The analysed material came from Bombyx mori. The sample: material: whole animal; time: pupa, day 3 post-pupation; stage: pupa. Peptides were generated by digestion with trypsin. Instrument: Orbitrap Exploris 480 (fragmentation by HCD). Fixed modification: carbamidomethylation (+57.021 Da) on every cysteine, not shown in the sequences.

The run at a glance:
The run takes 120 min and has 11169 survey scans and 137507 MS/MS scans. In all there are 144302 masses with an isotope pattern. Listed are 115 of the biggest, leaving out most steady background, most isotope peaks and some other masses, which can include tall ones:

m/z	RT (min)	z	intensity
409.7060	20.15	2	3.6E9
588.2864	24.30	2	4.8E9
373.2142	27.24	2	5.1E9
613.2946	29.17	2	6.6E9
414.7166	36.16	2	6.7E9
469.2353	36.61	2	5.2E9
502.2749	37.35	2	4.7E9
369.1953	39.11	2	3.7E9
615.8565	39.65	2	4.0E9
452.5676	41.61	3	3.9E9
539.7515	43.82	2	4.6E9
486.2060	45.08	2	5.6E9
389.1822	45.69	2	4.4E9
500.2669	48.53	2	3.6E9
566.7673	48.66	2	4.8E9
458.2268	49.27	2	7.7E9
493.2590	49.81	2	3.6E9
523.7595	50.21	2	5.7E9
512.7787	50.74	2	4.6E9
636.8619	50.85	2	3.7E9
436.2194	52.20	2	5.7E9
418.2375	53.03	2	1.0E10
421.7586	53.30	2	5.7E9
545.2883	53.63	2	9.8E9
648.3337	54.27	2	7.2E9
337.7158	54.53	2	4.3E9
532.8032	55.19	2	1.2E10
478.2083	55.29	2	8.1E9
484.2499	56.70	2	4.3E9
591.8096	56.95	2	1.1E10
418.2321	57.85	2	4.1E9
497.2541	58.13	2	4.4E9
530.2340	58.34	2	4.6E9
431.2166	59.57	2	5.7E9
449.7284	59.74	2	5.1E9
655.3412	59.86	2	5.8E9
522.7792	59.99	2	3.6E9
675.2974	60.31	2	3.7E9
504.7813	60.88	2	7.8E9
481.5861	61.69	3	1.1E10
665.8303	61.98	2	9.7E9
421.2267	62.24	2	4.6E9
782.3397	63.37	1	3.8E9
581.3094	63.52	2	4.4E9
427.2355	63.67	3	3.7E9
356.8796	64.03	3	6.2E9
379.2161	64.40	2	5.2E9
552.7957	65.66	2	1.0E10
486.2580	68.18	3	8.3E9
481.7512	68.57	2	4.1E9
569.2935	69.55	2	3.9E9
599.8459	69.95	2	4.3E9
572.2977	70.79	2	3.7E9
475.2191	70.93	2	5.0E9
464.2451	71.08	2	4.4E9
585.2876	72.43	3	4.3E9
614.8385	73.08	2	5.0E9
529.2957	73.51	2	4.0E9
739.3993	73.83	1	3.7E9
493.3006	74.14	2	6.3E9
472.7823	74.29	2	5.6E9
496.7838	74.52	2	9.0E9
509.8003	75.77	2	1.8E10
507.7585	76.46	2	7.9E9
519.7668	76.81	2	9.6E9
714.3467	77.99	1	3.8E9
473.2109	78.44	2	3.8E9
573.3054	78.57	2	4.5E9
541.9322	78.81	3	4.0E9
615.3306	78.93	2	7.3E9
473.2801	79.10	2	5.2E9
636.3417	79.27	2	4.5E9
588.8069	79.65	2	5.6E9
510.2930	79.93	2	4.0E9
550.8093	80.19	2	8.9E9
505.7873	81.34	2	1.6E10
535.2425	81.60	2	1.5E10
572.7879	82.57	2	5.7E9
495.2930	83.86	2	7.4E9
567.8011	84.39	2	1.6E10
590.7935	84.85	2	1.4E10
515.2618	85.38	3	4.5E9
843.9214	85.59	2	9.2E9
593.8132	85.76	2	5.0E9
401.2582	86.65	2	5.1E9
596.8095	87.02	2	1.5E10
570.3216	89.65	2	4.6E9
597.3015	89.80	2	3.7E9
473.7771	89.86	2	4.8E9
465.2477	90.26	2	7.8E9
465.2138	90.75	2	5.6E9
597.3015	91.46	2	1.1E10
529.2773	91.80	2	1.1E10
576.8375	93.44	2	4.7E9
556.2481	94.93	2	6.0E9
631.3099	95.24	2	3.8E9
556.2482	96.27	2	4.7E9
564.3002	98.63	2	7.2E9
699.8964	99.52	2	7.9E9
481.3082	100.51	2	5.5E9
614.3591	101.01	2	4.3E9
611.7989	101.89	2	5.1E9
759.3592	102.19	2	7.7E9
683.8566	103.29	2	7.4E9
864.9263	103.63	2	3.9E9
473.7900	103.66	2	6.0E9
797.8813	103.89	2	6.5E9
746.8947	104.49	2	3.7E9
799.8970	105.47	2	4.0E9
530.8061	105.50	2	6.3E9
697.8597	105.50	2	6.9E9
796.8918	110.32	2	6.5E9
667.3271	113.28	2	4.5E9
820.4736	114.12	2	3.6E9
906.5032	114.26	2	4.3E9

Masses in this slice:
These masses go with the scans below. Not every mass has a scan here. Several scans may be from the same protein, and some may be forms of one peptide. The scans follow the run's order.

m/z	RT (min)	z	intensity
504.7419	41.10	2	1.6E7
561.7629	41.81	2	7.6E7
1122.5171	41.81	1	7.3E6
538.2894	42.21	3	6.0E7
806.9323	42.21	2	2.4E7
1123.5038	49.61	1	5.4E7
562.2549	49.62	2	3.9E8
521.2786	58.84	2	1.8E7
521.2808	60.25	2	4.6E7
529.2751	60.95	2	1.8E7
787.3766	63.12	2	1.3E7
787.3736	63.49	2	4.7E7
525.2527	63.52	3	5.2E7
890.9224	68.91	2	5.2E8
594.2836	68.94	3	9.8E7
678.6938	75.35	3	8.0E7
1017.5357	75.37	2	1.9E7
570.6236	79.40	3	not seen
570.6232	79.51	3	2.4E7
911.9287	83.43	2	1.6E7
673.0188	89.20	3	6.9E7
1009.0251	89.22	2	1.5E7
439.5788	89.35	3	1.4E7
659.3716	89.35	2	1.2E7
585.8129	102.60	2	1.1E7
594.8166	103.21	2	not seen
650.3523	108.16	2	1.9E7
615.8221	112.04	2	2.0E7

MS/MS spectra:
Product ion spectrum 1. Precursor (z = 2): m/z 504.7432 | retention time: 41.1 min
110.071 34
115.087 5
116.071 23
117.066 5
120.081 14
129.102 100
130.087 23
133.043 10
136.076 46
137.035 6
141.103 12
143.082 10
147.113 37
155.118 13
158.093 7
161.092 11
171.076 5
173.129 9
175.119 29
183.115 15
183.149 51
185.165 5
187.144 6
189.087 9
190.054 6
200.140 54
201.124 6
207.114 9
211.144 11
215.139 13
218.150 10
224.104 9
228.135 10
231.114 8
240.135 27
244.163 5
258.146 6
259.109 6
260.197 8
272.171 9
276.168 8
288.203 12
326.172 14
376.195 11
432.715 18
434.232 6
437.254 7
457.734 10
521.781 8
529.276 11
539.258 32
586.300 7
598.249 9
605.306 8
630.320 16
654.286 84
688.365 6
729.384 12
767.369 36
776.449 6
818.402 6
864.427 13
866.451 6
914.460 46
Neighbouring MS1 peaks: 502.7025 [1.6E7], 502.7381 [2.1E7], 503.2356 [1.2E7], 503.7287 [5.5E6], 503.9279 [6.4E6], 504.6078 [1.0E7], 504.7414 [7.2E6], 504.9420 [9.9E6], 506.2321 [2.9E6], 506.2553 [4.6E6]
Marked peaks:
mz,ion
175.119,y1+
376.195,y4+
539.258,y5+
654.286,y6+
767.369,y7+
864.427,y8+
432.715,y8++
158.093,y1-NH3+
224.104,b3-H2O+
117.066,a2+
326.172,int PID
136.076,immonium Y
Top candidate: GSPIDYSGGR
Confidence in the match: 99%
Lower-ranked matches: nothing close
From: Protein disulfide-isomerase (PDI, Q9GPH2)

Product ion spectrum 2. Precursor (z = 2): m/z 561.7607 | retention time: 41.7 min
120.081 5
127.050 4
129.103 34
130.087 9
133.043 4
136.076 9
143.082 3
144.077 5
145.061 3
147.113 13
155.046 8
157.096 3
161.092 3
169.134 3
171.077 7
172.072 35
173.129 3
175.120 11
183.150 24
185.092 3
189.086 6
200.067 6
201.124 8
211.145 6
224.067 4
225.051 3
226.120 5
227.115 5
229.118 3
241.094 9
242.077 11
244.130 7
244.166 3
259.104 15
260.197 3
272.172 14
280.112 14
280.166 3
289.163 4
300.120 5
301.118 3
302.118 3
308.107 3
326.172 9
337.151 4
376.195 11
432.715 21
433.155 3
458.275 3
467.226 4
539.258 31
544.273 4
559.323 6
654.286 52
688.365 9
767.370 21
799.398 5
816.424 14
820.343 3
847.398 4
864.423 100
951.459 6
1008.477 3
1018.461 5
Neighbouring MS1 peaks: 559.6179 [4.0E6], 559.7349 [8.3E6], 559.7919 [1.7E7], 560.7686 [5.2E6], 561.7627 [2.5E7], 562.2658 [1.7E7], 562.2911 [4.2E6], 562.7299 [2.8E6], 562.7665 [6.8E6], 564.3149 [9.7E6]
Relative to scan 1, this peptide measures about 114.04 Da heavier. Recurring here: that scan's y1+, y4+, y5+, y6+, y7+, y8+ and y8++.
Marked peaks:
mz,ion
175.120,y1+
289.163,y3+
376.195,y4+
539.258,y5+
654.286,y6+
767.370,y7+
864.423,y8+
432.715,y8++
951.459,y9+
1008.477,y10+
172.072,b2+
259.104,b3+
847.398,y8-NH3+
467.226,y9-H2O++
155.046,b2-NH3+
241.094,b3-H2O+
242.077,b3-NH3+
144.077,a2+
127.050,int GS-H2O
145.061,int GS
157.096,int SP-CO
183.150,int PI-CO
185.092,int SP
201.124,int ID-CO
211.145,int PI
229.118,int ID
326.172,int PID
136.076,immonium Y
Top candidate: NGSPIDYSGGR
Confidence in the match: 99%
Lower-ranked matches: nothing close
From: Protein disulfide-isomerase (PDI, Q9GPH2)
Apparently also in the isolation window: CFQETSPVR/2 at m/z 562.26, with b2+ 308.107, y4+ 458.275, y5+ 559.323, y6+ 688.365, y7+ 816.424

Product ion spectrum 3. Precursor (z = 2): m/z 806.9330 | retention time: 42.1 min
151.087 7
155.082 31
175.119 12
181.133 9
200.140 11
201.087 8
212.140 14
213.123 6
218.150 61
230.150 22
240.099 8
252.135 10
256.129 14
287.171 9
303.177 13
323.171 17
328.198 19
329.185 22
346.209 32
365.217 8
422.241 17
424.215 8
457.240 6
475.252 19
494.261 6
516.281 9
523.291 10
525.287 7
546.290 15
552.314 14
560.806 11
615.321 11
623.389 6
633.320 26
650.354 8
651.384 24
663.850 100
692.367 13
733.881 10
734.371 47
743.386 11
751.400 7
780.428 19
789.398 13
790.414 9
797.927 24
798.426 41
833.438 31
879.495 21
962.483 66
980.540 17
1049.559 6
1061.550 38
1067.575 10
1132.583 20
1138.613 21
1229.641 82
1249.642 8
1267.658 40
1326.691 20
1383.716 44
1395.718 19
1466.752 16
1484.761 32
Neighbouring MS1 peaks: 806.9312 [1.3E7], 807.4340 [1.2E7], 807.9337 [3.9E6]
Marked peaks:
mz,ion
218.150,y2+
346.209,y3+
475.252,y4+
546.290,y5+
633.320,y6+
734.371,y7+
833.438,y8+
962.483,y9+
1061.550,y10+
1132.583,y11+
1229.641,y12+
615.321,y12++
1326.691,y13+
663.850,y13++
1383.716,y14+
692.367,y14++
1484.761,y15+
230.150,b2+
287.171,b3+
552.314,b6+
651.384,b7+
780.428,b8+
879.495,b9+
980.540,b10+
1067.575,b11+
1138.613,b12+
1267.658,b13+
1395.718,b14+
1466.752,b15+
733.881,b15++
200.140,y2-H2O+
328.198,y3-H2O+
329.185,y3-NH3+
457.240,y4-H2O+
212.140,b2-H2O+
213.123,b2-NH3+
1049.559,b11-H2O+
525.287,b11-H2O++
560.806,b12-H2O++
1249.642,b13-H2O+
623.389,a7+
797.927,precursor-H2O++
798.426,precursor-NH3++
155.082,int GP
201.087,int AE
252.135,int GPP
256.129,int TGP
323.171,int GPPA
365.217,int PPAV
494.261,int PPAVE
Top candidate: KTGPPAVEVTSAEQAK
Confidence in the match: 99%
Lower-ranked matches: nothing close
From: Protein disulfide-isomerase (PDI, Q9GPH2)

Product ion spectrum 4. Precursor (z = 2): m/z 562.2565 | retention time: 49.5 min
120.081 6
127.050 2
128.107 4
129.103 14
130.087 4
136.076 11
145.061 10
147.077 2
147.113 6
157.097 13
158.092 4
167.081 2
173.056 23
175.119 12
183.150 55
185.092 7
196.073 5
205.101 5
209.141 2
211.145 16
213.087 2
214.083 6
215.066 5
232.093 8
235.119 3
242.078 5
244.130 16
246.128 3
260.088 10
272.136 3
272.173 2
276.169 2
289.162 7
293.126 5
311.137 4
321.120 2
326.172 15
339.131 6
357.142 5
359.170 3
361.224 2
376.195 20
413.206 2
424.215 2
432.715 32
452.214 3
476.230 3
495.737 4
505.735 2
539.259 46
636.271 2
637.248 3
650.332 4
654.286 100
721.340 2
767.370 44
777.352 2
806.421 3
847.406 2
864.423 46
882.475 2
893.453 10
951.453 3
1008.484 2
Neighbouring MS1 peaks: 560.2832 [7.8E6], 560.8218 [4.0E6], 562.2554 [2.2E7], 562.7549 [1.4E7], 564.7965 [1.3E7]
Compared with scan 2, this peptide measures about 0.99 Da heavier. Shared peaks include that scan's y4+, y5+, y6+, y7+, y8+, y8++, y9+ and y10+. Shifted by that mass: scan 2's b3+ to 260.088.
Marked peaks:
mz,ion
175.119,y1+
289.162,y3+
376.195,y4+
539.259,y5+
654.286,y6+
767.370,y7+
864.423,y8+
432.715,y8++
951.453,y9+
476.230,y9++
1008.484,y10+
173.056,b2+
260.088,b3+
357.142,b4+
158.092,y1-NH3+
272.136,y3-NH3+
359.170,y4-NH3+
636.271,y6-H2O+
495.737,y10-H2O++
242.078,b3-H2O+
339.131,b4-H2O+
452.214,b5-H2O+
145.061,a2+
232.093,a3+
157.097,int SP-CO
167.081,int SP-H2O
183.150,int PI-CO
185.092,int SP
211.145,int PI
326.172,int PID
413.206,int SPID
136.076,immonium Y
Top candidate: N[+0.9840]GSPIDYSGGR
Confidence in the match: 99%
Lower-ranked matches: nothing close
From: Protein disulfide-isomerase (PDI, Q9GPH2)

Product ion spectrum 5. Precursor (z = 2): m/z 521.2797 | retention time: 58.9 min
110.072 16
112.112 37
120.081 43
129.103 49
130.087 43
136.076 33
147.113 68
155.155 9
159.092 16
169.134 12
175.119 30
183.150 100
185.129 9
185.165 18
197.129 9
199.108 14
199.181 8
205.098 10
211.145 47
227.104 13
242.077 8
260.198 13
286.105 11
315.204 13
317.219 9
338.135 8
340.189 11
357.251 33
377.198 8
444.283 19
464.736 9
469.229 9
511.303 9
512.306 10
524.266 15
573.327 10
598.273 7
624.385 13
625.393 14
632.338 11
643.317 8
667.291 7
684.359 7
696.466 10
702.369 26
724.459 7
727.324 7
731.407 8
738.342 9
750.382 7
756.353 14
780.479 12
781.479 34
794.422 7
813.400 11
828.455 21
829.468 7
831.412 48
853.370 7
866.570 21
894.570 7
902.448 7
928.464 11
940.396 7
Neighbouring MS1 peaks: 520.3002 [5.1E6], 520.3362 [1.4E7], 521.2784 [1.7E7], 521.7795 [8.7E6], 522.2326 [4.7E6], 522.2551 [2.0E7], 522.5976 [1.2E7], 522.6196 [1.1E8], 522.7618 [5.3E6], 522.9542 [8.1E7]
Marked peaks:
mz,ion
147.113,y1+
260.198,y2+
357.251,y3+
444.283,y4+
573.327,y5+
702.369,y6+
831.412,y7+
902.448,y8+
211.145,b2+
340.189,b3+
469.229,b4+
598.273,b5+
129.103,y1-H2O+
130.087,y1-NH3+
684.359,y6-H2O+
813.400,y7-H2O+
667.291,b6-H2O+
112.112,a1+
183.150,a2+
Top candidate: [+26.0157]-LAEEESPIK
Confidence in the match: 75%
Lower-ranked matches: none of these (prob. 25%)
From: Protein disulfide-isomerase (PDI, Q9GPH2), if the peptide is right

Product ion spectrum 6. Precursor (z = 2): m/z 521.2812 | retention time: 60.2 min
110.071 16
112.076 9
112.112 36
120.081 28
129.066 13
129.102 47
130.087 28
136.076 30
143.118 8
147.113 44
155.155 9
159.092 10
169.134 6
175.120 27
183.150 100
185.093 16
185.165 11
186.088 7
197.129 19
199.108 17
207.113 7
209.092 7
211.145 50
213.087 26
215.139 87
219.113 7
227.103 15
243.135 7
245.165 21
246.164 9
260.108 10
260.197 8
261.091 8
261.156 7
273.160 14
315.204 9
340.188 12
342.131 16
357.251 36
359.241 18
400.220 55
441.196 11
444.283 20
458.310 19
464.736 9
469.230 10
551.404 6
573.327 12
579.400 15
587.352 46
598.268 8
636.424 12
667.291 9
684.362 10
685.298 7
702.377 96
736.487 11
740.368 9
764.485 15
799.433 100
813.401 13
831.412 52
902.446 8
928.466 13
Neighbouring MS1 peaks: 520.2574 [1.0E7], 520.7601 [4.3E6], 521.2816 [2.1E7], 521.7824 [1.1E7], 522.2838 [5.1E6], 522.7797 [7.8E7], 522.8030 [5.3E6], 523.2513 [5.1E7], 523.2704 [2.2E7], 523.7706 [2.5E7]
Marked peaks:
mz,ion
147.113,y1+
260.197,y2+
357.251,y3+
444.283,y4+
573.327,y5+
831.412,y7+
902.446,y8+
211.145,b2+
340.188,b3+
469.230,b4+
598.268,b5+
685.298,b6+
129.102,y1-H2O+
130.087,y1-NH3+
684.362,y6-H2O+
813.401,y7-H2O+
667.291,b6-H2O+
112.112,a1+
183.150,a2+
Top candidate: [+26.0157]-LAEEESPIK
Confidence in the match: 75%
Lower-ranked matches: none of these (prob. 25%)
From: Protein disulfide-isomerase (PDI, Q9GPH2), if the peptide is right

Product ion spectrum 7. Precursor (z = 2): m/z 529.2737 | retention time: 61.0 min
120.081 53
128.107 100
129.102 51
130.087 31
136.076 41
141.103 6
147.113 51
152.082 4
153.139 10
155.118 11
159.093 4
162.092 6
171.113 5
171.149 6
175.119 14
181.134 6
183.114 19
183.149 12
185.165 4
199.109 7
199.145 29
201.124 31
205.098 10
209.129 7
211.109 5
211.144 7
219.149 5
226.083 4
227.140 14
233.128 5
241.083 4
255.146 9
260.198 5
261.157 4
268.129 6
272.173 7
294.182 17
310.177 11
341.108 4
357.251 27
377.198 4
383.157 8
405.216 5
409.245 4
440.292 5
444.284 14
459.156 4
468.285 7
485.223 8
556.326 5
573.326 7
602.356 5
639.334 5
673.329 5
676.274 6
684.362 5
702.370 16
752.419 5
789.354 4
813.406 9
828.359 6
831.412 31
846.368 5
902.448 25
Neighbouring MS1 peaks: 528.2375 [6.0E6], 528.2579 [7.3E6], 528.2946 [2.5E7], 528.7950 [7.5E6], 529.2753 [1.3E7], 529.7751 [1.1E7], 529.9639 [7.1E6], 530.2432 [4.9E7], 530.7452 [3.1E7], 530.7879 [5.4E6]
Marked peaks:
mz,ion
147.113,y1+
260.198,y2+
357.251,y3+
444.284,y4+
573.326,y5+
702.370,y6+
831.412,y7+
902.448,y8+
227.140,b2+
485.223,b4+
129.102,y1-H2O+
130.087,y1-NH3+
684.362,y6-H2O+
813.406,y7-H2O+
209.129,b2-H2O+
128.107,a1+
199.145,a2+
183.149,int PI-CO
211.144,int PI
Top candidate: [+42.0106]-LAEEESPIK
Confidence in the match: 85%
Lower-ranked matches: none of these (prob. 15%)
From: Protein disulfide-isomerase (PDI, Q9GPH2)

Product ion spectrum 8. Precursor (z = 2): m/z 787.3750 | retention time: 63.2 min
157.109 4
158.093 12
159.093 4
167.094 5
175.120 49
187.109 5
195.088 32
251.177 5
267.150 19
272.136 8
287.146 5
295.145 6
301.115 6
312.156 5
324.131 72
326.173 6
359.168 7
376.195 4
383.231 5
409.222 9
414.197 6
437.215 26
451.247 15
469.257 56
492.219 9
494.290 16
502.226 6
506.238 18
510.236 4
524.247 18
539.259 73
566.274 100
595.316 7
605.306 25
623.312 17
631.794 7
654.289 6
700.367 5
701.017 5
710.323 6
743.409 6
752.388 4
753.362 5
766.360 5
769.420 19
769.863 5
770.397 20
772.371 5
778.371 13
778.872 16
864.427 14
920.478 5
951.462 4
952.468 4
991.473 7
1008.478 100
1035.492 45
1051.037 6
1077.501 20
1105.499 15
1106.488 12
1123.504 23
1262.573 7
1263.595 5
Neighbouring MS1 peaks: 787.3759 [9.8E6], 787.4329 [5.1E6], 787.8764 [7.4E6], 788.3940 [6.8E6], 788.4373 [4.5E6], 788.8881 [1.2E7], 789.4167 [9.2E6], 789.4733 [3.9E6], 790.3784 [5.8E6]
Compared with scan 4, this peptide measures about 450.24 Da heavier. Recurring here: that scan's y1+, y4+, y5+, y6+, y8+, y9+ and y10+. Shifted by that mass: that scan's b3+ to 710.323 (b6+ here).
Marked peaks:
mz,ion
175.120,y1+
376.195,y4+
539.259,y5+
654.289,y6+
864.427,y8+
951.462,y9+
1008.478,y10+
1123.504,y11+
295.145,b2+
451.247,b3+
566.274,b4+
710.323,b6+
1035.492,b9+
157.109,y1-H2O+
158.093,y1-NH3+
272.136,y3-NH3+
359.168,y4-NH3+
1105.499,y11-H2O+
1106.488,y11-NH3+
1262.573,y12-NH3+
631.794,y12-NH3++
267.150,a2+
778.371,precursor-H2O++
326.173,int PID
778.872,precursor-H2O++ isotope
952.468,y9+ isotope
Top candidate: FFRN[+0.9840]GSPIDYSGGR
Confidence in the match: 99%
Lower-ranked matches: nothing close
From: Protein disulfide-isomerase (PDI, Q9GPH2)

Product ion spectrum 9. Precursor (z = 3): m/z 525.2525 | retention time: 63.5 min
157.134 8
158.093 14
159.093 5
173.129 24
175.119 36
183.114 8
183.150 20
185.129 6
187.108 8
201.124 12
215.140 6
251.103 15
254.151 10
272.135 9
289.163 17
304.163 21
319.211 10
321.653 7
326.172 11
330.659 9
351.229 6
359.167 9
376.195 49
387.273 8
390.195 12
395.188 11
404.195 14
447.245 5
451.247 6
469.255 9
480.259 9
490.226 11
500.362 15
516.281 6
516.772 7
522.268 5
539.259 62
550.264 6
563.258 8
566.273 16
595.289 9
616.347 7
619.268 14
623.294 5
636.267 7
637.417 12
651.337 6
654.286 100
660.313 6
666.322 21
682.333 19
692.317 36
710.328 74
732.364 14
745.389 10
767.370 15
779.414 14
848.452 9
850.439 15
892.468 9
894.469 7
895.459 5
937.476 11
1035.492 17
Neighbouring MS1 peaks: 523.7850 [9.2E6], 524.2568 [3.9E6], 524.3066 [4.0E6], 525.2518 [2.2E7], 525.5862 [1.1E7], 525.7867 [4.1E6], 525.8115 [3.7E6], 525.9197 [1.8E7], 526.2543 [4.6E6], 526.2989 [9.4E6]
The same neutral mass as scan 8, at another charge and at about the same time. Recurring here: scan 8's b3+, b4+, b6+, b9+, y1+, y4+, y5+ and y6+.
Marked peaks:
mz,ion
175.119,y1+
289.163,y3+
376.195,y4+
539.259,y5+
654.286,y6+
767.370,y7+
451.247,b3+
566.273,b4+
623.294,b5+
710.328,b6+
404.195,b7++
1035.492,b9+
158.093,y1-NH3+
272.135,y3-NH3+
359.167,y4-NH3+
692.317,b6-H2O+
395.188,b7-H2O++
682.333,a6+
251.103,int YS
326.172,int PID
Top candidate: FFRN[+0.9840]GSPIDYSGGR
Confidence in the match: 98%
Lower-ranked matches: nothing close
From: Protein disulfide-isomerase (PDI, Q9GPH2)

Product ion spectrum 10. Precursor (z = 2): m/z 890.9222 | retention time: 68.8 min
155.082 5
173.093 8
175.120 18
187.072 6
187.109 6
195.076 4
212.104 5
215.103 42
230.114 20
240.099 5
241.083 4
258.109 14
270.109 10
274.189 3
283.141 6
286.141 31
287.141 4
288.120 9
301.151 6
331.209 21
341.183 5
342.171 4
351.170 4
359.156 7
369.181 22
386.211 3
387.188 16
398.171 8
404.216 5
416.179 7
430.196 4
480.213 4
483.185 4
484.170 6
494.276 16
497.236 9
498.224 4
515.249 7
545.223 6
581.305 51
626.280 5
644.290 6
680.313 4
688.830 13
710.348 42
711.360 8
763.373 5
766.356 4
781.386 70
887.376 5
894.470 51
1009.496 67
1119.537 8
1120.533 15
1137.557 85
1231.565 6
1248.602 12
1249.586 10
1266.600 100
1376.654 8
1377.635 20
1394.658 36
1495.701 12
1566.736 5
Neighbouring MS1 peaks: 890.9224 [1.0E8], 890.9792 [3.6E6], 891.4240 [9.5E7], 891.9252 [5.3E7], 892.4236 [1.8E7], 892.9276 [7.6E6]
Marked peaks:
mz,ion
175.120,y1+
274.189,y2+
331.209,y3+
494.276,y4+
581.305,y5+
710.348,y6+
781.386,y7+
894.470,y8+
1009.496,y9+
1137.557,y10+
1266.600,y11+
1394.658,y12+
1495.701,y13+
1566.736,y14+
215.103,b2+
286.141,b3+
387.188,b4+
515.249,b5+
644.290,b6+
887.376,b8+
763.373,y7-H2O+
1119.537,y10-H2O+
1120.533,y10-NH3+
1376.654,y12-H2O+
1377.635,y12-NH3+
688.830,y12-H2O++
369.181,b4-H2O+
497.236,b5-H2O+
498.224,b5-NH3+
626.280,b6-H2O+
187.109,a2+
155.082,int AT-H2O
173.093,int AT
187.072,int DA
212.104,int TQ-H2O
230.114,int TQ
240.099,int QE-H2O
258.109,int QE
270.109,int DAT-H2O
283.141,int ATQ-H2O
288.120,int DAT
301.151,int ATQ
359.156,int TQE
416.179,int DATQ
430.196,int ATQE
Top candidate: VDATQEQDLAESYGVR
Confidence in the match: 99%
Lower-ranked matches: nothing close
From: Protein disulfide-isomerase (PDI, Q9GPH2)

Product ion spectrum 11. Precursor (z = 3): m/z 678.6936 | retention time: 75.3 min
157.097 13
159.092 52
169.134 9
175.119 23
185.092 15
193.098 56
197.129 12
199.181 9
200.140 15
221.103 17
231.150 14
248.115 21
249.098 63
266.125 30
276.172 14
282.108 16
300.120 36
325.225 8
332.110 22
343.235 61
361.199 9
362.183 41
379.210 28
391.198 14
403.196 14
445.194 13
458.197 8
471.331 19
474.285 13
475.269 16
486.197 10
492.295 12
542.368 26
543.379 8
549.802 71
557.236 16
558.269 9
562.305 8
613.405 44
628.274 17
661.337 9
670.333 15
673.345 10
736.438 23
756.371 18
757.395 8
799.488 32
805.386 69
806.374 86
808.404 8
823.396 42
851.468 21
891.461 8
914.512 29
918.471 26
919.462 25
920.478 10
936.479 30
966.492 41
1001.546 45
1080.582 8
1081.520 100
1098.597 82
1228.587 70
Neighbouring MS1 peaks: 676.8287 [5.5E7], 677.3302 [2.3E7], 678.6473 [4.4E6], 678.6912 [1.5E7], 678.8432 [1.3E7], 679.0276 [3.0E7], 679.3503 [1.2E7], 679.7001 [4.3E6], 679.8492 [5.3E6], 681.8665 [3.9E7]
Marked peaks:
mz,ion
343.235,y3+
471.331,y4+
542.368,y5+
613.405,y6+
799.488,y7+
914.512,y8+
1001.546,y9+
1098.597,y10+
549.802,y10++
266.125,b2+
379.210,b3+
492.295,b4+
823.396,b7+
936.479,b8+
325.225,y3-H2O+
1080.582,y10-H2O+
248.115,b2-H2O+
249.098,b2-NH3+
361.199,b3-H2O+
362.183,b3-NH3+
474.285,b4-H2O+
475.269,b4-NH3+
562.305,b5-NH3+
805.386,b7-H2O+
806.374,b7-NH3+
403.196,b7-H2O++
918.471,b8-H2O+
919.462,b8-NH3+
157.097,int PS-CO
169.134,int PV-CO
185.092,int PS
197.129,int PV
200.140,int AK
282.108,int PSD-H2O
300.120,int PSD
332.110,int SED
445.194,int LSED
486.197,int PSDW
557.236,int PSDWA
628.274,int PSDWAA
159.092,immonium W
Top candidate: QHLLSEDLPSDWAAKPVK
Confidence in the match: 99%
Lower-ranked matches: nothing close
From: a variant or close relative of Protein disulfide-isomerase (PDI, Q9GPH2)

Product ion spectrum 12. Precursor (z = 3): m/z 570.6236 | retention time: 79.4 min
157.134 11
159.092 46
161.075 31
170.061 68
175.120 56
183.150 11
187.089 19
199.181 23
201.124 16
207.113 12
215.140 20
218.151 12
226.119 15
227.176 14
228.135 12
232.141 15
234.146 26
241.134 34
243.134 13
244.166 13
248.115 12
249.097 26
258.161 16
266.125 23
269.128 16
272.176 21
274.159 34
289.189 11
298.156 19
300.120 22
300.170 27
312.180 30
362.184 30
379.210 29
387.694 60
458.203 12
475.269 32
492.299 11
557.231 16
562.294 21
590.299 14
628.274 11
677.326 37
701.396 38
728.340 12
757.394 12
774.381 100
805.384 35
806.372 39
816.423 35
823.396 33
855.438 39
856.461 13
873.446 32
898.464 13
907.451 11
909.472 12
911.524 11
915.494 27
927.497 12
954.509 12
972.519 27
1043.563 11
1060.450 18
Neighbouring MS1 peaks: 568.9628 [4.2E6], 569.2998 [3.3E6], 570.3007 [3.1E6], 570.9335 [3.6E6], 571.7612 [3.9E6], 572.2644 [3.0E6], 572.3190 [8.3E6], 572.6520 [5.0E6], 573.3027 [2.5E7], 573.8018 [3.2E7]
Against scan 11, this peptide measures about 324.21 Da lighter. The peaks in common include that scan's b2+, b3+, b4+ and b7+. Moved by the same mass: that scan's y5+ to 218.151 (y2+ here), y6+ to 289.189 (y3+ here), y7+ to 475.269 (y4+ here), y8+ to 590.299 (y5+ here), y9+ to 677.326 (y6+ here).
Marked peaks:
mz,ion
218.151,y2+
289.189,y3+
475.269,y4+
590.299,y5+
677.326,y6+
774.381,y7+
387.694,y7++
266.125,b2+
379.210,b3+
492.299,b4+
823.396,b7+
201.124,y2-NH3+
248.115,b2-H2O+
249.097,b2-NH3+
362.184,b3-NH3+
805.384,b7-H2O+
806.372,b7-NH3+
855.438,precursor++
300.120,int PSD
628.274,int PSDWAA
159.092,immonium W
Top candidate: QHLLSEDLPSDWAAK
Confidence in the match: 99%
Lower-ranked matches: nothing close
From: a variant or close relative of Protein disulfide-isomerase (PDI, Q9GPH2)

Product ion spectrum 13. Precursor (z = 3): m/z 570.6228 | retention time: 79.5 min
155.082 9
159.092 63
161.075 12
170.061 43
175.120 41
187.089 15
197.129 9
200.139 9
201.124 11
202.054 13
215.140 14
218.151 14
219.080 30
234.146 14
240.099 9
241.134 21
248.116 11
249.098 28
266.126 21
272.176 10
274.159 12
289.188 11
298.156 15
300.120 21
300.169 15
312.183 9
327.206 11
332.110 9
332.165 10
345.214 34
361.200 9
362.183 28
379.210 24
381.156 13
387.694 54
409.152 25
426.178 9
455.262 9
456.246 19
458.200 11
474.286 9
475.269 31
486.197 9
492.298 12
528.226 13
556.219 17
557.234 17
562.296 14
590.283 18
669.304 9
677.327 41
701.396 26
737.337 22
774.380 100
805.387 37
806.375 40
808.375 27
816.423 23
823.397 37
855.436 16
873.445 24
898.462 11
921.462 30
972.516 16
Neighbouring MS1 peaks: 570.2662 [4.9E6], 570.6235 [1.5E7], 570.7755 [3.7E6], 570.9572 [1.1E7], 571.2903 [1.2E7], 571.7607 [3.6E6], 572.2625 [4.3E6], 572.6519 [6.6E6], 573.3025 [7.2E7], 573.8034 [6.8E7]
Same precursor as scan 12 and at about the same time. Shared peaks include scan 12's b4+, b7+, y2+, y3+, y4+, y6+, y7+ and y7++.
Marked peaks:
mz,ion
218.151,y2+
289.188,y3+
475.269,y4+
677.327,y6+
774.380,y7+
387.694,y7++
266.126,b2+
379.210,b3+
492.298,b4+
823.397,b7+
200.139,y2-H2O+
201.124,y2-NH3+
248.116,b2-H2O+
249.098,b2-NH3+
361.200,b3-H2O+
362.183,b3-NH3+
474.286,b4-H2O+
562.296,b5-NH3+
805.387,b7-H2O+
806.375,b7-NH3+
855.436,precursor++
300.120,int PSD
332.110,int SED
486.197,int PSDW
557.234,int PSDWA
159.092,immonium W
Top candidate: QHLLSEDLPSDWAAK
Confidence in the match: 99%
Lower-ranked matches: nothing close
From: a variant or close relative of Protein disulfide-isomerase (PDI, Q9GPH2)

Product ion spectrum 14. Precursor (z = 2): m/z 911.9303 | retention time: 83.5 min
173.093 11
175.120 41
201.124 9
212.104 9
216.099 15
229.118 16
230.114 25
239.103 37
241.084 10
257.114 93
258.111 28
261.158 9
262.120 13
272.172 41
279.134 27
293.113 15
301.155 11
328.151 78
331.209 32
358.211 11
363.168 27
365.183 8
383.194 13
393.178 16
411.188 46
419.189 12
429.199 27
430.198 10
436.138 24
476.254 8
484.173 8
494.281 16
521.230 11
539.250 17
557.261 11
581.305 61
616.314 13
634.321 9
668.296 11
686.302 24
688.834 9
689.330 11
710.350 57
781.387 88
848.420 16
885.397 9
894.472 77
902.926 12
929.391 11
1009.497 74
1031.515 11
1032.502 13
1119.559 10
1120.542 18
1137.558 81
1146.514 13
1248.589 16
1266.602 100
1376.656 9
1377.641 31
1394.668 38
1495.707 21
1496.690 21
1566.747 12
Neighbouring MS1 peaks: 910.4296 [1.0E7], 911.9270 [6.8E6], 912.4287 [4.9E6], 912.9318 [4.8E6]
Against scan 10, this peptide measures about 42.02 Da heavier. Shared peaks include scan 10's y7+, y8+, y9+, y10+, y11+, y12+, y13+ and y14+. Shifted by that mass: scan 10's b2+ to 257.114, b3+ to 328.151, b4+ to 429.199, b5+ to 557.261, b6+ to 686.302.
Marked peaks:
mz,ion
175.120,y1+
331.209,y3+
581.305,y5+
710.350,y6+
781.387,y7+
894.472,y8+
1009.497,y9+
1137.558,y10+
1266.602,y11+
1394.668,y12+
1495.707,y13+
1566.747,y14+
257.114,b2+
328.151,b3+
429.199,b4+
557.261,b5+
686.302,b6+
929.391,b8+
1248.589,y11-H2O+
1376.656,y12-H2O+
1377.641,y12-NH3+
688.834,y12-H2O++
239.103,b2-H2O+
411.188,b4-H2O+
539.250,b5-H2O+
668.296,b6-H2O+
229.118,a2+
902.926,precursor-H2O++
173.093,int AT
212.104,int TQ-H2O
230.114,int TQ
258.111,int QE
301.155,int ATQ
430.198,int ATQE
689.330,y12-H2O++ isotope
Top candidate: [+42.0106]-VDATQEQDLAESYGVR
Confidence in the match: 85%
Lower-ranked matches: none of these (prob. 15%)
From: Protein disulfide-isomerase (PDI, Q9GPH2)

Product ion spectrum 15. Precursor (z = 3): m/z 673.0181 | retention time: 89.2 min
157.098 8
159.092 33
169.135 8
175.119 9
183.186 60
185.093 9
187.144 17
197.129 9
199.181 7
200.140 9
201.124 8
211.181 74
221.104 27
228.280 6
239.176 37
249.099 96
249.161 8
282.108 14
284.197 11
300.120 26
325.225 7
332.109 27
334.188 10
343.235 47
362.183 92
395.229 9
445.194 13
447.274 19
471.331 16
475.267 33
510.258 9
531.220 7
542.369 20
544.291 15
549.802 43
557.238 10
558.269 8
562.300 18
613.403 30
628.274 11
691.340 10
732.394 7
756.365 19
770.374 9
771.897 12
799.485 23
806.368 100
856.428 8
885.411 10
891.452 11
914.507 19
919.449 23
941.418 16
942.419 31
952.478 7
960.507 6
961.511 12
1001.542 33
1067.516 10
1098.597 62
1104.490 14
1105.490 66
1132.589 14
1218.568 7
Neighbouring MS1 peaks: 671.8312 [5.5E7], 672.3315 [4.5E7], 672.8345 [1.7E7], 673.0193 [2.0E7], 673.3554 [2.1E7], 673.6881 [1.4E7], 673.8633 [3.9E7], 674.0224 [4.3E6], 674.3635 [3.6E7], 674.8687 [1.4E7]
Relative to scan 11, the neutral mass is about 17.03 Da lighter. Recurring here: scan 11's y4+, y5+, y6+, y7+, y8+, y9+, y10+ and y10++. Shifted by that mass: scan 11's b2+ to 249.099, b3+ to 362.183, b4+ to 475.267, b7+ to 806.368, b8+ to 919.449.
Marked peaks:
mz,ion
343.235,y3+
471.331,y4+
542.369,y5+
613.403,y6+
799.485,y7+
914.507,y8+
1001.542,y9+
1098.597,y10+
549.802,y10++
771.897,y14++
249.099,b2+
362.183,b3+
475.267,b4+
562.300,b5+
691.340,b6+
806.368,b7+
919.449,b8+
1218.568,b11+
325.225,y3-H2O+
544.291,b5-H2O+
221.104,a2+
334.188,a3+
447.274,a4+
157.098,int PS-CO
169.135,int PV-CO
185.093,int PS
197.129,int PV
200.140,int AK
201.124,int LS
282.108,int PSD-H2O
300.120,int PSD
332.109,int SED
445.194,int LSED
557.238,int PSDWA
628.274,int PSDWAA
159.092,immonium W
Top candidate: [-17.0265]-QHLLSEDLPSDWAAKPVK
Confidence in the match: 99%
Lower-ranked matches: nothing close
From: a variant or close relative of Protein disulfide-isomerase (PDI, Q9GPH2)

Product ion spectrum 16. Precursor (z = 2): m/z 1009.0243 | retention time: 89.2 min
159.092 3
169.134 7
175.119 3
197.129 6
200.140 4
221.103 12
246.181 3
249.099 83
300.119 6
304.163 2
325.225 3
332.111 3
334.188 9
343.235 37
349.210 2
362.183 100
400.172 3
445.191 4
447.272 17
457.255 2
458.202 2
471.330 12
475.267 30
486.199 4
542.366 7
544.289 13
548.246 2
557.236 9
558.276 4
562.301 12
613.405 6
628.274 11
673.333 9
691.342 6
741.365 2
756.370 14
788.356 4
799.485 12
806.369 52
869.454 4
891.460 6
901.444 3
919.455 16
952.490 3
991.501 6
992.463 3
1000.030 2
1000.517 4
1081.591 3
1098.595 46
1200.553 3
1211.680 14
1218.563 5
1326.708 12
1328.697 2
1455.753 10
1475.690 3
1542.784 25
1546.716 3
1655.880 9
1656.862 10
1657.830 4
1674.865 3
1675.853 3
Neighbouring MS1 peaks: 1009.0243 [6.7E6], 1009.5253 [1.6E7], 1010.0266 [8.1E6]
Same neutral mass as scan 15, in a different charge state and at about the same time. The peaks in common include that scan's b8+, b11+, y3+, y4+, y5+, y6+, y7+ and y10+.
Marked peaks:
mz,ion
246.181,y2+
343.235,y3+
471.330,y4+
542.366,y5+
613.405,y6+
799.485,y7+
1098.595,y10+
1211.680,y11+
1326.708,y12+
1455.753,y13+
1542.784,y14+
1655.880,y15+
249.099,b2+
362.183,b3+
475.267,b4+
562.301,b5+
691.342,b6+
806.369,b7+
919.455,b8+
1218.563,b11+
1475.690,b13+
1546.716,b14+
325.225,y3-H2O+
457.255,b4-H2O+
544.289,b5-H2O+
673.333,b6-H2O+
788.356,b7-H2O+
901.444,b8-H2O+
1200.553,b11-H2O+
221.103,a2+
334.188,a3+
447.272,a4+
891.460,a8+
1000.517,precursor-NH3++
169.134,int PV-CO
197.129,int PV
200.140,int AK
300.119,int PSD
332.111,int SED
445.191,int LSED
486.199,int PSDW
557.236,int PSDWA
628.274,int PSDWAA
159.092,immonium W
Top candidate: [-17.0265]-QHLLSEDLPSDWAAKPVK
Confidence in the match: 99%
Lower-ranked matches: nothing close
From: a variant or close relative of Protein disulfide-isomerase (PDI, Q9GPH2)

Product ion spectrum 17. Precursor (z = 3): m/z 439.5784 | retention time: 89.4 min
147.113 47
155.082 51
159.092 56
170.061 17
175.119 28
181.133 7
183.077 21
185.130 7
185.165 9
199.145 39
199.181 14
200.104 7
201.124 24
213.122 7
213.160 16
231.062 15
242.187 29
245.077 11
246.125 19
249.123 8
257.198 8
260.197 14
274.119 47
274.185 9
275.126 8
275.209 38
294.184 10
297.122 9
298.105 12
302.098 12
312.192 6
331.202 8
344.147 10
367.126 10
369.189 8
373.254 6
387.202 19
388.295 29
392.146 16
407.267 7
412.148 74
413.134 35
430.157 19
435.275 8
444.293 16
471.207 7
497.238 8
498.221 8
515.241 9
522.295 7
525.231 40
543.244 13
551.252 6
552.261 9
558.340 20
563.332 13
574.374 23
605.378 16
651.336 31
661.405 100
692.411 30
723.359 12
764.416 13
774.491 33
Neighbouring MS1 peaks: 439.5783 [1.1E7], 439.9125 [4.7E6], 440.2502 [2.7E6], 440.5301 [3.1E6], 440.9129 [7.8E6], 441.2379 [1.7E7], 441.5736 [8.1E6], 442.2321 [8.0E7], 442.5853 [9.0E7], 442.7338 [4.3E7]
Marked peaks:
mz,ion
147.113,y1+
275.209,y2+
388.295,y3+
574.374,y4+
661.405,y5+
331.202,y5++
774.491,y6+
444.293,y7++
200.104,b2+
430.157,b4+
543.244,b5+
257.198,y2-H2O+
183.077,b2-NH3+
297.122,b3-H2O+
298.105,b3-NH3+
412.148,b4-H2O+
413.134,b4-NH3+
525.231,b5-H2O+
201.124,int IS
231.062,int DD
242.187,int LK
246.125,int SW-CO
274.119,int SW
302.098,int ADD
344.147,int DDI
387.202,int ISW
159.092,immonium W
Top candidate: QADDIISWLKK
Confidence in the match: 99%
Lower-ranked matches: nothing close
From: Protein disulfide-isomerase (PDI, Q9GPH2)

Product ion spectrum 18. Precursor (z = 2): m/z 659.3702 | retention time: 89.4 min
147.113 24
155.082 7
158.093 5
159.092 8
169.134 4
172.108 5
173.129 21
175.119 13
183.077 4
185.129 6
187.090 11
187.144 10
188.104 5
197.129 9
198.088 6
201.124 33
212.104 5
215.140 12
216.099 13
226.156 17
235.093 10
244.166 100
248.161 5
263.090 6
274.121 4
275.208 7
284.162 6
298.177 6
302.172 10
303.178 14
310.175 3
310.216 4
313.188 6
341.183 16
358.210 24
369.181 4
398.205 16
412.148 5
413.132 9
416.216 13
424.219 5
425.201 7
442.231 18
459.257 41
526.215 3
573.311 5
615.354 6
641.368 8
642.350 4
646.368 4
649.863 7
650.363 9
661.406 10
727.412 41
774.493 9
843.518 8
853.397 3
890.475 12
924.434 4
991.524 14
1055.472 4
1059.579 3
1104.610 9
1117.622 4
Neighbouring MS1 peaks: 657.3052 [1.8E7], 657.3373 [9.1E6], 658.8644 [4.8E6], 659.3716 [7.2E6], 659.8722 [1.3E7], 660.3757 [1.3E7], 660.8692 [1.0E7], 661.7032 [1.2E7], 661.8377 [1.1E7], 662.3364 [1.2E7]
Marked peaks:
mz,ion
147.113,y1+
275.208,y2+
661.406,y5+
774.493,y6+
1117.622,y9+
183.077,b2-NH3+
412.148,b4-H2O+
413.132,b4-NH3+
526.215,b5-NH3+
172.108,a2+
649.863,precursor-H2O++
650.363,precursor-NH3++
159.092,immonium W
Top candidate: QADDIISWLKK at M+1
Confidence in the match: 70%
Lower-ranked matches: none of these (prob. 30%)
From: Protein disulfide-isomerase (PDI, Q9GPH2), if the peptide is right

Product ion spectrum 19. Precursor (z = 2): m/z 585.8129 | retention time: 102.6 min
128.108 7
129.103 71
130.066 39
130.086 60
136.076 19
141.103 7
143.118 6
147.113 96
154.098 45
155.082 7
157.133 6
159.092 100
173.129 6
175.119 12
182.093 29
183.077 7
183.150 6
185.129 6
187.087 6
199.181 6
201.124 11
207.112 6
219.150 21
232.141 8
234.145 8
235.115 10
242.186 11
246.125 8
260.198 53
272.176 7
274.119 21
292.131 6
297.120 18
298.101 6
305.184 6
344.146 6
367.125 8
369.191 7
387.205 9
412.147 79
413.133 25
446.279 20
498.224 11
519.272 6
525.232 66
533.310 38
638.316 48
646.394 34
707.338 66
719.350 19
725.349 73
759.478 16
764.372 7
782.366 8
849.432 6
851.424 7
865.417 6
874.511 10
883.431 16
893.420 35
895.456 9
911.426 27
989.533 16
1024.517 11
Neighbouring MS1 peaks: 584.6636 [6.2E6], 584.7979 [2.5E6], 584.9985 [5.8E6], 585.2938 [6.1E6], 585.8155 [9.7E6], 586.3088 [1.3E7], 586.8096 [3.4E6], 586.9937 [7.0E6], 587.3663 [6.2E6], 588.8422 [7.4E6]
Marked peaks:
mz,ion
147.113,y1+
260.198,y2+
446.279,y3+
533.310,y4+
646.394,y5+
759.478,y6+
874.511,y7+
297.120,b3+
412.147,b4+
525.232,b5+
638.316,b6+
725.349,b7+
911.426,b8+
1024.517,b9+
129.103,y1-H2O+
130.086,y1-NH3+
242.186,y2-H2O+
182.093,b2-H2O+
183.077,b2-NH3+
707.338,b7-H2O+
893.420,b8-H2O+
883.431,a8+
173.129,int IS-CO
201.124,int IS
246.125,int SW-CO
274.119,int SW
369.191,int ISW-H2O
387.205,int ISW
159.092,immonium W
Top candidate: QAD[-18.0106]DIISWLK
Confidence in the match: 50%
Lower-ranked matches: QADD[-18.0106]IISWLK (prob. 15%); none of these (prob. 35%)
Localization is not certain.
From: Protein disulfide-isomerase (PDI, Q9GPH2), if the peptide is right

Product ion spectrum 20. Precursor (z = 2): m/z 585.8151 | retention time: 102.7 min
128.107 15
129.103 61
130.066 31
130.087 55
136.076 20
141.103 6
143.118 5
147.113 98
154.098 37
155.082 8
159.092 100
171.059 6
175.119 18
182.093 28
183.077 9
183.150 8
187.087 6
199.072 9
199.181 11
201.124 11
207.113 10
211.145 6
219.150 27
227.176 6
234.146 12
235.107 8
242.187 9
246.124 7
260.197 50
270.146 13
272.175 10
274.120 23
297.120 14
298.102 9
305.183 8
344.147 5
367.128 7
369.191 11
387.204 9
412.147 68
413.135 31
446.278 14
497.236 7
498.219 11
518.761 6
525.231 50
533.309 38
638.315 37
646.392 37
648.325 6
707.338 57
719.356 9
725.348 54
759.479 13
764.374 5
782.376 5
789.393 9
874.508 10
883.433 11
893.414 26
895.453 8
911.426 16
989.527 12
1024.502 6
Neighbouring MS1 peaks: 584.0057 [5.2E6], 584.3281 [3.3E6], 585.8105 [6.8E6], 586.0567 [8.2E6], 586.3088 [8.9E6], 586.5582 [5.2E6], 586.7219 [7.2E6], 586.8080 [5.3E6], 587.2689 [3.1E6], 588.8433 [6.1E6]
Marked peaks:
mz,ion
147.113,y1+
260.197,y2+
446.278,y3+
533.309,y4+
646.392,y5+
759.479,y6+
874.508,y7+
297.120,b3+
412.147,b4+
525.231,b5+
638.315,b6+
725.348,b7+
911.426,b8+
129.103,y1-H2O+
130.087,y1-NH3+
242.187,y2-H2O+
182.093,b2-H2O+
183.077,b2-NH3+
707.338,b7-H2O+
893.414,b8-H2O+
497.236,a5+
883.433,a8+
199.181,int II-CO
201.124,int IS
227.176,int II
246.124,int SW-CO
274.120,int SW
369.191,int ISW-H2O
387.204,int ISW
159.092,immonium W
Top candidate: QAD[-18.0106]DIISWLK
Confidence in the match: 70%
Lower-ranked matches: QADD[-18.0106]IISWLK (prob. 15%); none of these (prob. 15%)
Localization is not certain.
From: Protein disulfide-isomerase (PDI, Q9GPH2)

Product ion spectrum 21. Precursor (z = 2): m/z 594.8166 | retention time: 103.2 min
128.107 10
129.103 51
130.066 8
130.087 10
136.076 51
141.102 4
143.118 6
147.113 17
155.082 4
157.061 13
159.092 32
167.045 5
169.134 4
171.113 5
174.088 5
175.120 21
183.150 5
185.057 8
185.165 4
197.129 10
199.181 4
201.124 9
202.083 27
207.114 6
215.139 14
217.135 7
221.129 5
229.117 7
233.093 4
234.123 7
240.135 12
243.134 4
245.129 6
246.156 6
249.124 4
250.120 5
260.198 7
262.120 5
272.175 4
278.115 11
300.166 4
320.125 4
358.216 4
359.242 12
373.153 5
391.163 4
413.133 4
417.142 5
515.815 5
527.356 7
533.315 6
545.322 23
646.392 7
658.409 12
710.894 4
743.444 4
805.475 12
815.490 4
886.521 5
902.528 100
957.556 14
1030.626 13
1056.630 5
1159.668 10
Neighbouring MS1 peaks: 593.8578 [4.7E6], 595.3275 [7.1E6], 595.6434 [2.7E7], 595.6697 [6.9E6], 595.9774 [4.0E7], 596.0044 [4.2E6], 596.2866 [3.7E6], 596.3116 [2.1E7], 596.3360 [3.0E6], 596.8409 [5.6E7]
Compared with scan 17, the neutral mass is about 128.09 Da lighter. Shared peaks include scan 17's y1+. Shifted by that mass: that scan's y3+ to 260.198 (y2+ here), y5+ to 533.315 (y4+ here), y6+ to 646.392 (y5+ here).
Marked peaks:
mz,ion
147.113,y1+
260.198,y2+
533.315,y4+
646.392,y5+
129.103,y1-H2O+
130.087,y1-NH3+
413.133,b4-NH3+
159.092,immonium W
Top candidate: QADDIISWLK
Confidence in the match: 90%
Lower-ranked matches: nothing close
From: Protein disulfide-isomerase (PDI, Q9GPH2)
Apparently also in the isolation window: ELLDAWVAACKPLGLK/3 at m/z 595.33, with b2+ 243.134, y5+ 527.356, y8+ 886.521, y9+ 957.556, y10+ 1056.630

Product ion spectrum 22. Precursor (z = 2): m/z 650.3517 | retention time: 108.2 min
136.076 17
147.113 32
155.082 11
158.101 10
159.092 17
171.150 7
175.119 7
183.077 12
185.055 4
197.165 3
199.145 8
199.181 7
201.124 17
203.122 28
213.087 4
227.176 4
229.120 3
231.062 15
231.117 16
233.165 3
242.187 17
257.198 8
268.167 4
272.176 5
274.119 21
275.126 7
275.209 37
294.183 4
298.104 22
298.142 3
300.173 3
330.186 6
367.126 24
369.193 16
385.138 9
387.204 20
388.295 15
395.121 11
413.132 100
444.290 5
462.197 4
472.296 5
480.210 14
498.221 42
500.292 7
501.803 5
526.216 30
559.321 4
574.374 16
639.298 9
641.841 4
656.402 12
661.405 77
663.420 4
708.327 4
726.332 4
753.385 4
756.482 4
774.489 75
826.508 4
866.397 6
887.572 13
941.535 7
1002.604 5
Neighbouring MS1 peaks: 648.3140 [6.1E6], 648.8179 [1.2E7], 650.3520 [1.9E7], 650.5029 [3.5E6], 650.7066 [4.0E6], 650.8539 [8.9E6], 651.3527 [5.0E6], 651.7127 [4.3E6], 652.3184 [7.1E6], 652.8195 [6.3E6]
Against scan 17, this peptide measures about 17.02 Da lighter. The peaks in common include that scan's y1+, y2+, y3+, y4+, y5+, y6+ and y7++. Shifted by that mass: scan 17's b2+ to 183.077, b4+ to 413.132, b5+ to 526.216.
Marked peaks:
mz,ion
147.113,y1+
275.209,y2+
388.295,y3+
574.374,y4+
661.405,y5+
774.489,y6+
887.572,y7+
444.290,y7++
1002.604,y8+
501.803,y8++
559.321,y9++
183.077,b2+
298.104,b3+
413.132,b4+
526.216,b5+
639.298,b6+
726.332,b7+
257.198,y2-H2O+
756.482,y6-H2O+
395.121,b4-H2O+
708.327,b7-H2O+
155.082,a2+
385.138,a4+
498.221,a5+
641.841,precursor-NH3++
199.181,int II-CO
201.124,int IS
227.176,int II
229.120,int DI
231.062,int DD
242.187,int LK
272.176,int WL-CO
274.119,int SW
300.173,int WL
369.193,int ISW-H2O
387.204,int ISW
500.292,int IISW
159.092,immonium W
Top candidate: [-17.0265]-QADDIISWLKK
Confidence in the match: 99%
Lower-ranked matches: nothing close
From: Protein disulfide-isomerase (PDI, Q9GPH2)

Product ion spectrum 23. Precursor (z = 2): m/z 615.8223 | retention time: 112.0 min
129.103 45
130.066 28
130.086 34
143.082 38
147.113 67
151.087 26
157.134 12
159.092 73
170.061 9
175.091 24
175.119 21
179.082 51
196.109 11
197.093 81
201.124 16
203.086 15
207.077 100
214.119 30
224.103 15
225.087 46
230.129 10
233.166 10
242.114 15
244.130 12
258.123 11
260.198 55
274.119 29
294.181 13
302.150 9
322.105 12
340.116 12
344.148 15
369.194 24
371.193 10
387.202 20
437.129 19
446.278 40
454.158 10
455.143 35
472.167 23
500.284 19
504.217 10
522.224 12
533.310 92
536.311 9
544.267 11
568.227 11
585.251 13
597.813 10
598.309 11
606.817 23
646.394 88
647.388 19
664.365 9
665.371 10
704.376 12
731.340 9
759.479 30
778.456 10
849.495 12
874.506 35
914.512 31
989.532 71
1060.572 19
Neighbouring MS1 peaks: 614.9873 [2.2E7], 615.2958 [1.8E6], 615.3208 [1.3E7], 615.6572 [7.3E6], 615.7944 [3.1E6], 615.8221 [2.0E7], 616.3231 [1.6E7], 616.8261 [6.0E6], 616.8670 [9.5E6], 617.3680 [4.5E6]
Marked peaks:
mz,ion
147.113,y1+
260.198,y2+
446.278,y3+
533.310,y4+
646.394,y5+
759.479,y6+
874.506,y7+
989.532,y8+
1060.572,y9+
242.114,b2+
472.167,b4+
585.251,b5+
129.103,y1-H2O+
130.086,y1-NH3+
224.103,b2-H2O+
225.087,b2-NH3+
340.116,b3-NH3+
454.158,b4-H2O+
455.143,b4-NH3+
568.227,b5-NH3+
143.082,a1+
214.119,a2+
606.817,precursor-H2O++
201.124,int IS
274.119,int SW
344.148,int DDI
369.194,int ISW-H2O
387.202,int ISW
159.092,immonium W
Top candidate: [+42.0106]-QADDIISWLK
Confidence in the match: 45%
Lower-ranked matches: none of these (prob. 55%)
From: Protein disulfide-isomerase (PDI, Q9GPH2), if the peptide is right

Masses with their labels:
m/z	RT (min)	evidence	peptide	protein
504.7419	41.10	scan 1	GSPIDYSGGR	PDI
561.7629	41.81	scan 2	NGSPIDYSGGR	PDI
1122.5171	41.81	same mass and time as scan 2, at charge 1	NGSPIDYSGGR	PDI
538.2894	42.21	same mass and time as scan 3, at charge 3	KTGPPAVEVTSAEQAK	PDI
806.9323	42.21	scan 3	KTGPPAVEVTSAEQAK	PDI
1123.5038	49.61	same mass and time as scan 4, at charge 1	N[+0.9840]GSPIDYSGGR	PDI
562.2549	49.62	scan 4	N[+0.9840]GSPIDYSGGR	PDI
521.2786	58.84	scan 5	[+26.0157]-LAEEESPIK (uncertain)	PDI, if the peptide is right
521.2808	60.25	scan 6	[+26.0157]-LAEEESPIK (uncertain)	PDI, if the peptide is right
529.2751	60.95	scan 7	[+42.0106]-LAEEESPIK	PDI
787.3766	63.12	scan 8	FFRN[+0.9840]GSPIDYSGGR	PDI
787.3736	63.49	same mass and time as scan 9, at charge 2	FFRN[+0.9840]GSPIDYSGGR	PDI
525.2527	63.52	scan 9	FFRN[+0.9840]GSPIDYSGGR	PDI
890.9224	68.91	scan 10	VDATQEQDLAESYGVR	PDI
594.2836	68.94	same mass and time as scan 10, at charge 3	VDATQEQDLAESYGVR	PDI
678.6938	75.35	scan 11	QHLLSEDLPSDWAAKPVK	a variant or close relative of PDI
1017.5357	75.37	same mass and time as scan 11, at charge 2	QHLLSEDLPSDWAAKPVK	a variant or close relative of PDI
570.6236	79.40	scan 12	QHLLSEDLPSDWAAK	a variant or close relative of PDI
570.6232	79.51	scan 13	QHLLSEDLPSDWAAK	a variant or close relative of PDI
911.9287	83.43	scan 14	[+42.0106]-VDATQEQDLAESYGVR	PDI
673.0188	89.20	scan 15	[-17.0265]-QHLLSEDLPSDWAAKPVK	a variant or close relative of PDI
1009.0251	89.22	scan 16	[-17.0265]-QHLLSEDLPSDWAAKPVK	a variant or close relative of PDI
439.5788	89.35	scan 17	QADDIISWLKK	PDI
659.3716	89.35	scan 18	QADDIISWLKK at M+1 (uncertain)	PDI, if the peptide is right
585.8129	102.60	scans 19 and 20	QAD[-18.0106]DIISWLK (site uncertain)	PDI
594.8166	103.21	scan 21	QADDIISWLK	PDI
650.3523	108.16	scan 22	[-17.0265]-QADDIISWLKK	PDI
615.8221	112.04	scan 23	[+42.0106]-QADDIISWLK (only a guess)	PDI, if the peptide is right

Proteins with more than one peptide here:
- Scans 1, 2, 3, 4, 7, 8, 9, 10, 11, 12, 13, 14, 15, 16, 17, 20, 21 and 22: 10 peptides of Protein disulfide-isomerase (PDI, Q9GPH2) or of its close relatives. Scans 5, 6, 18, 19 and 23 may belong here too.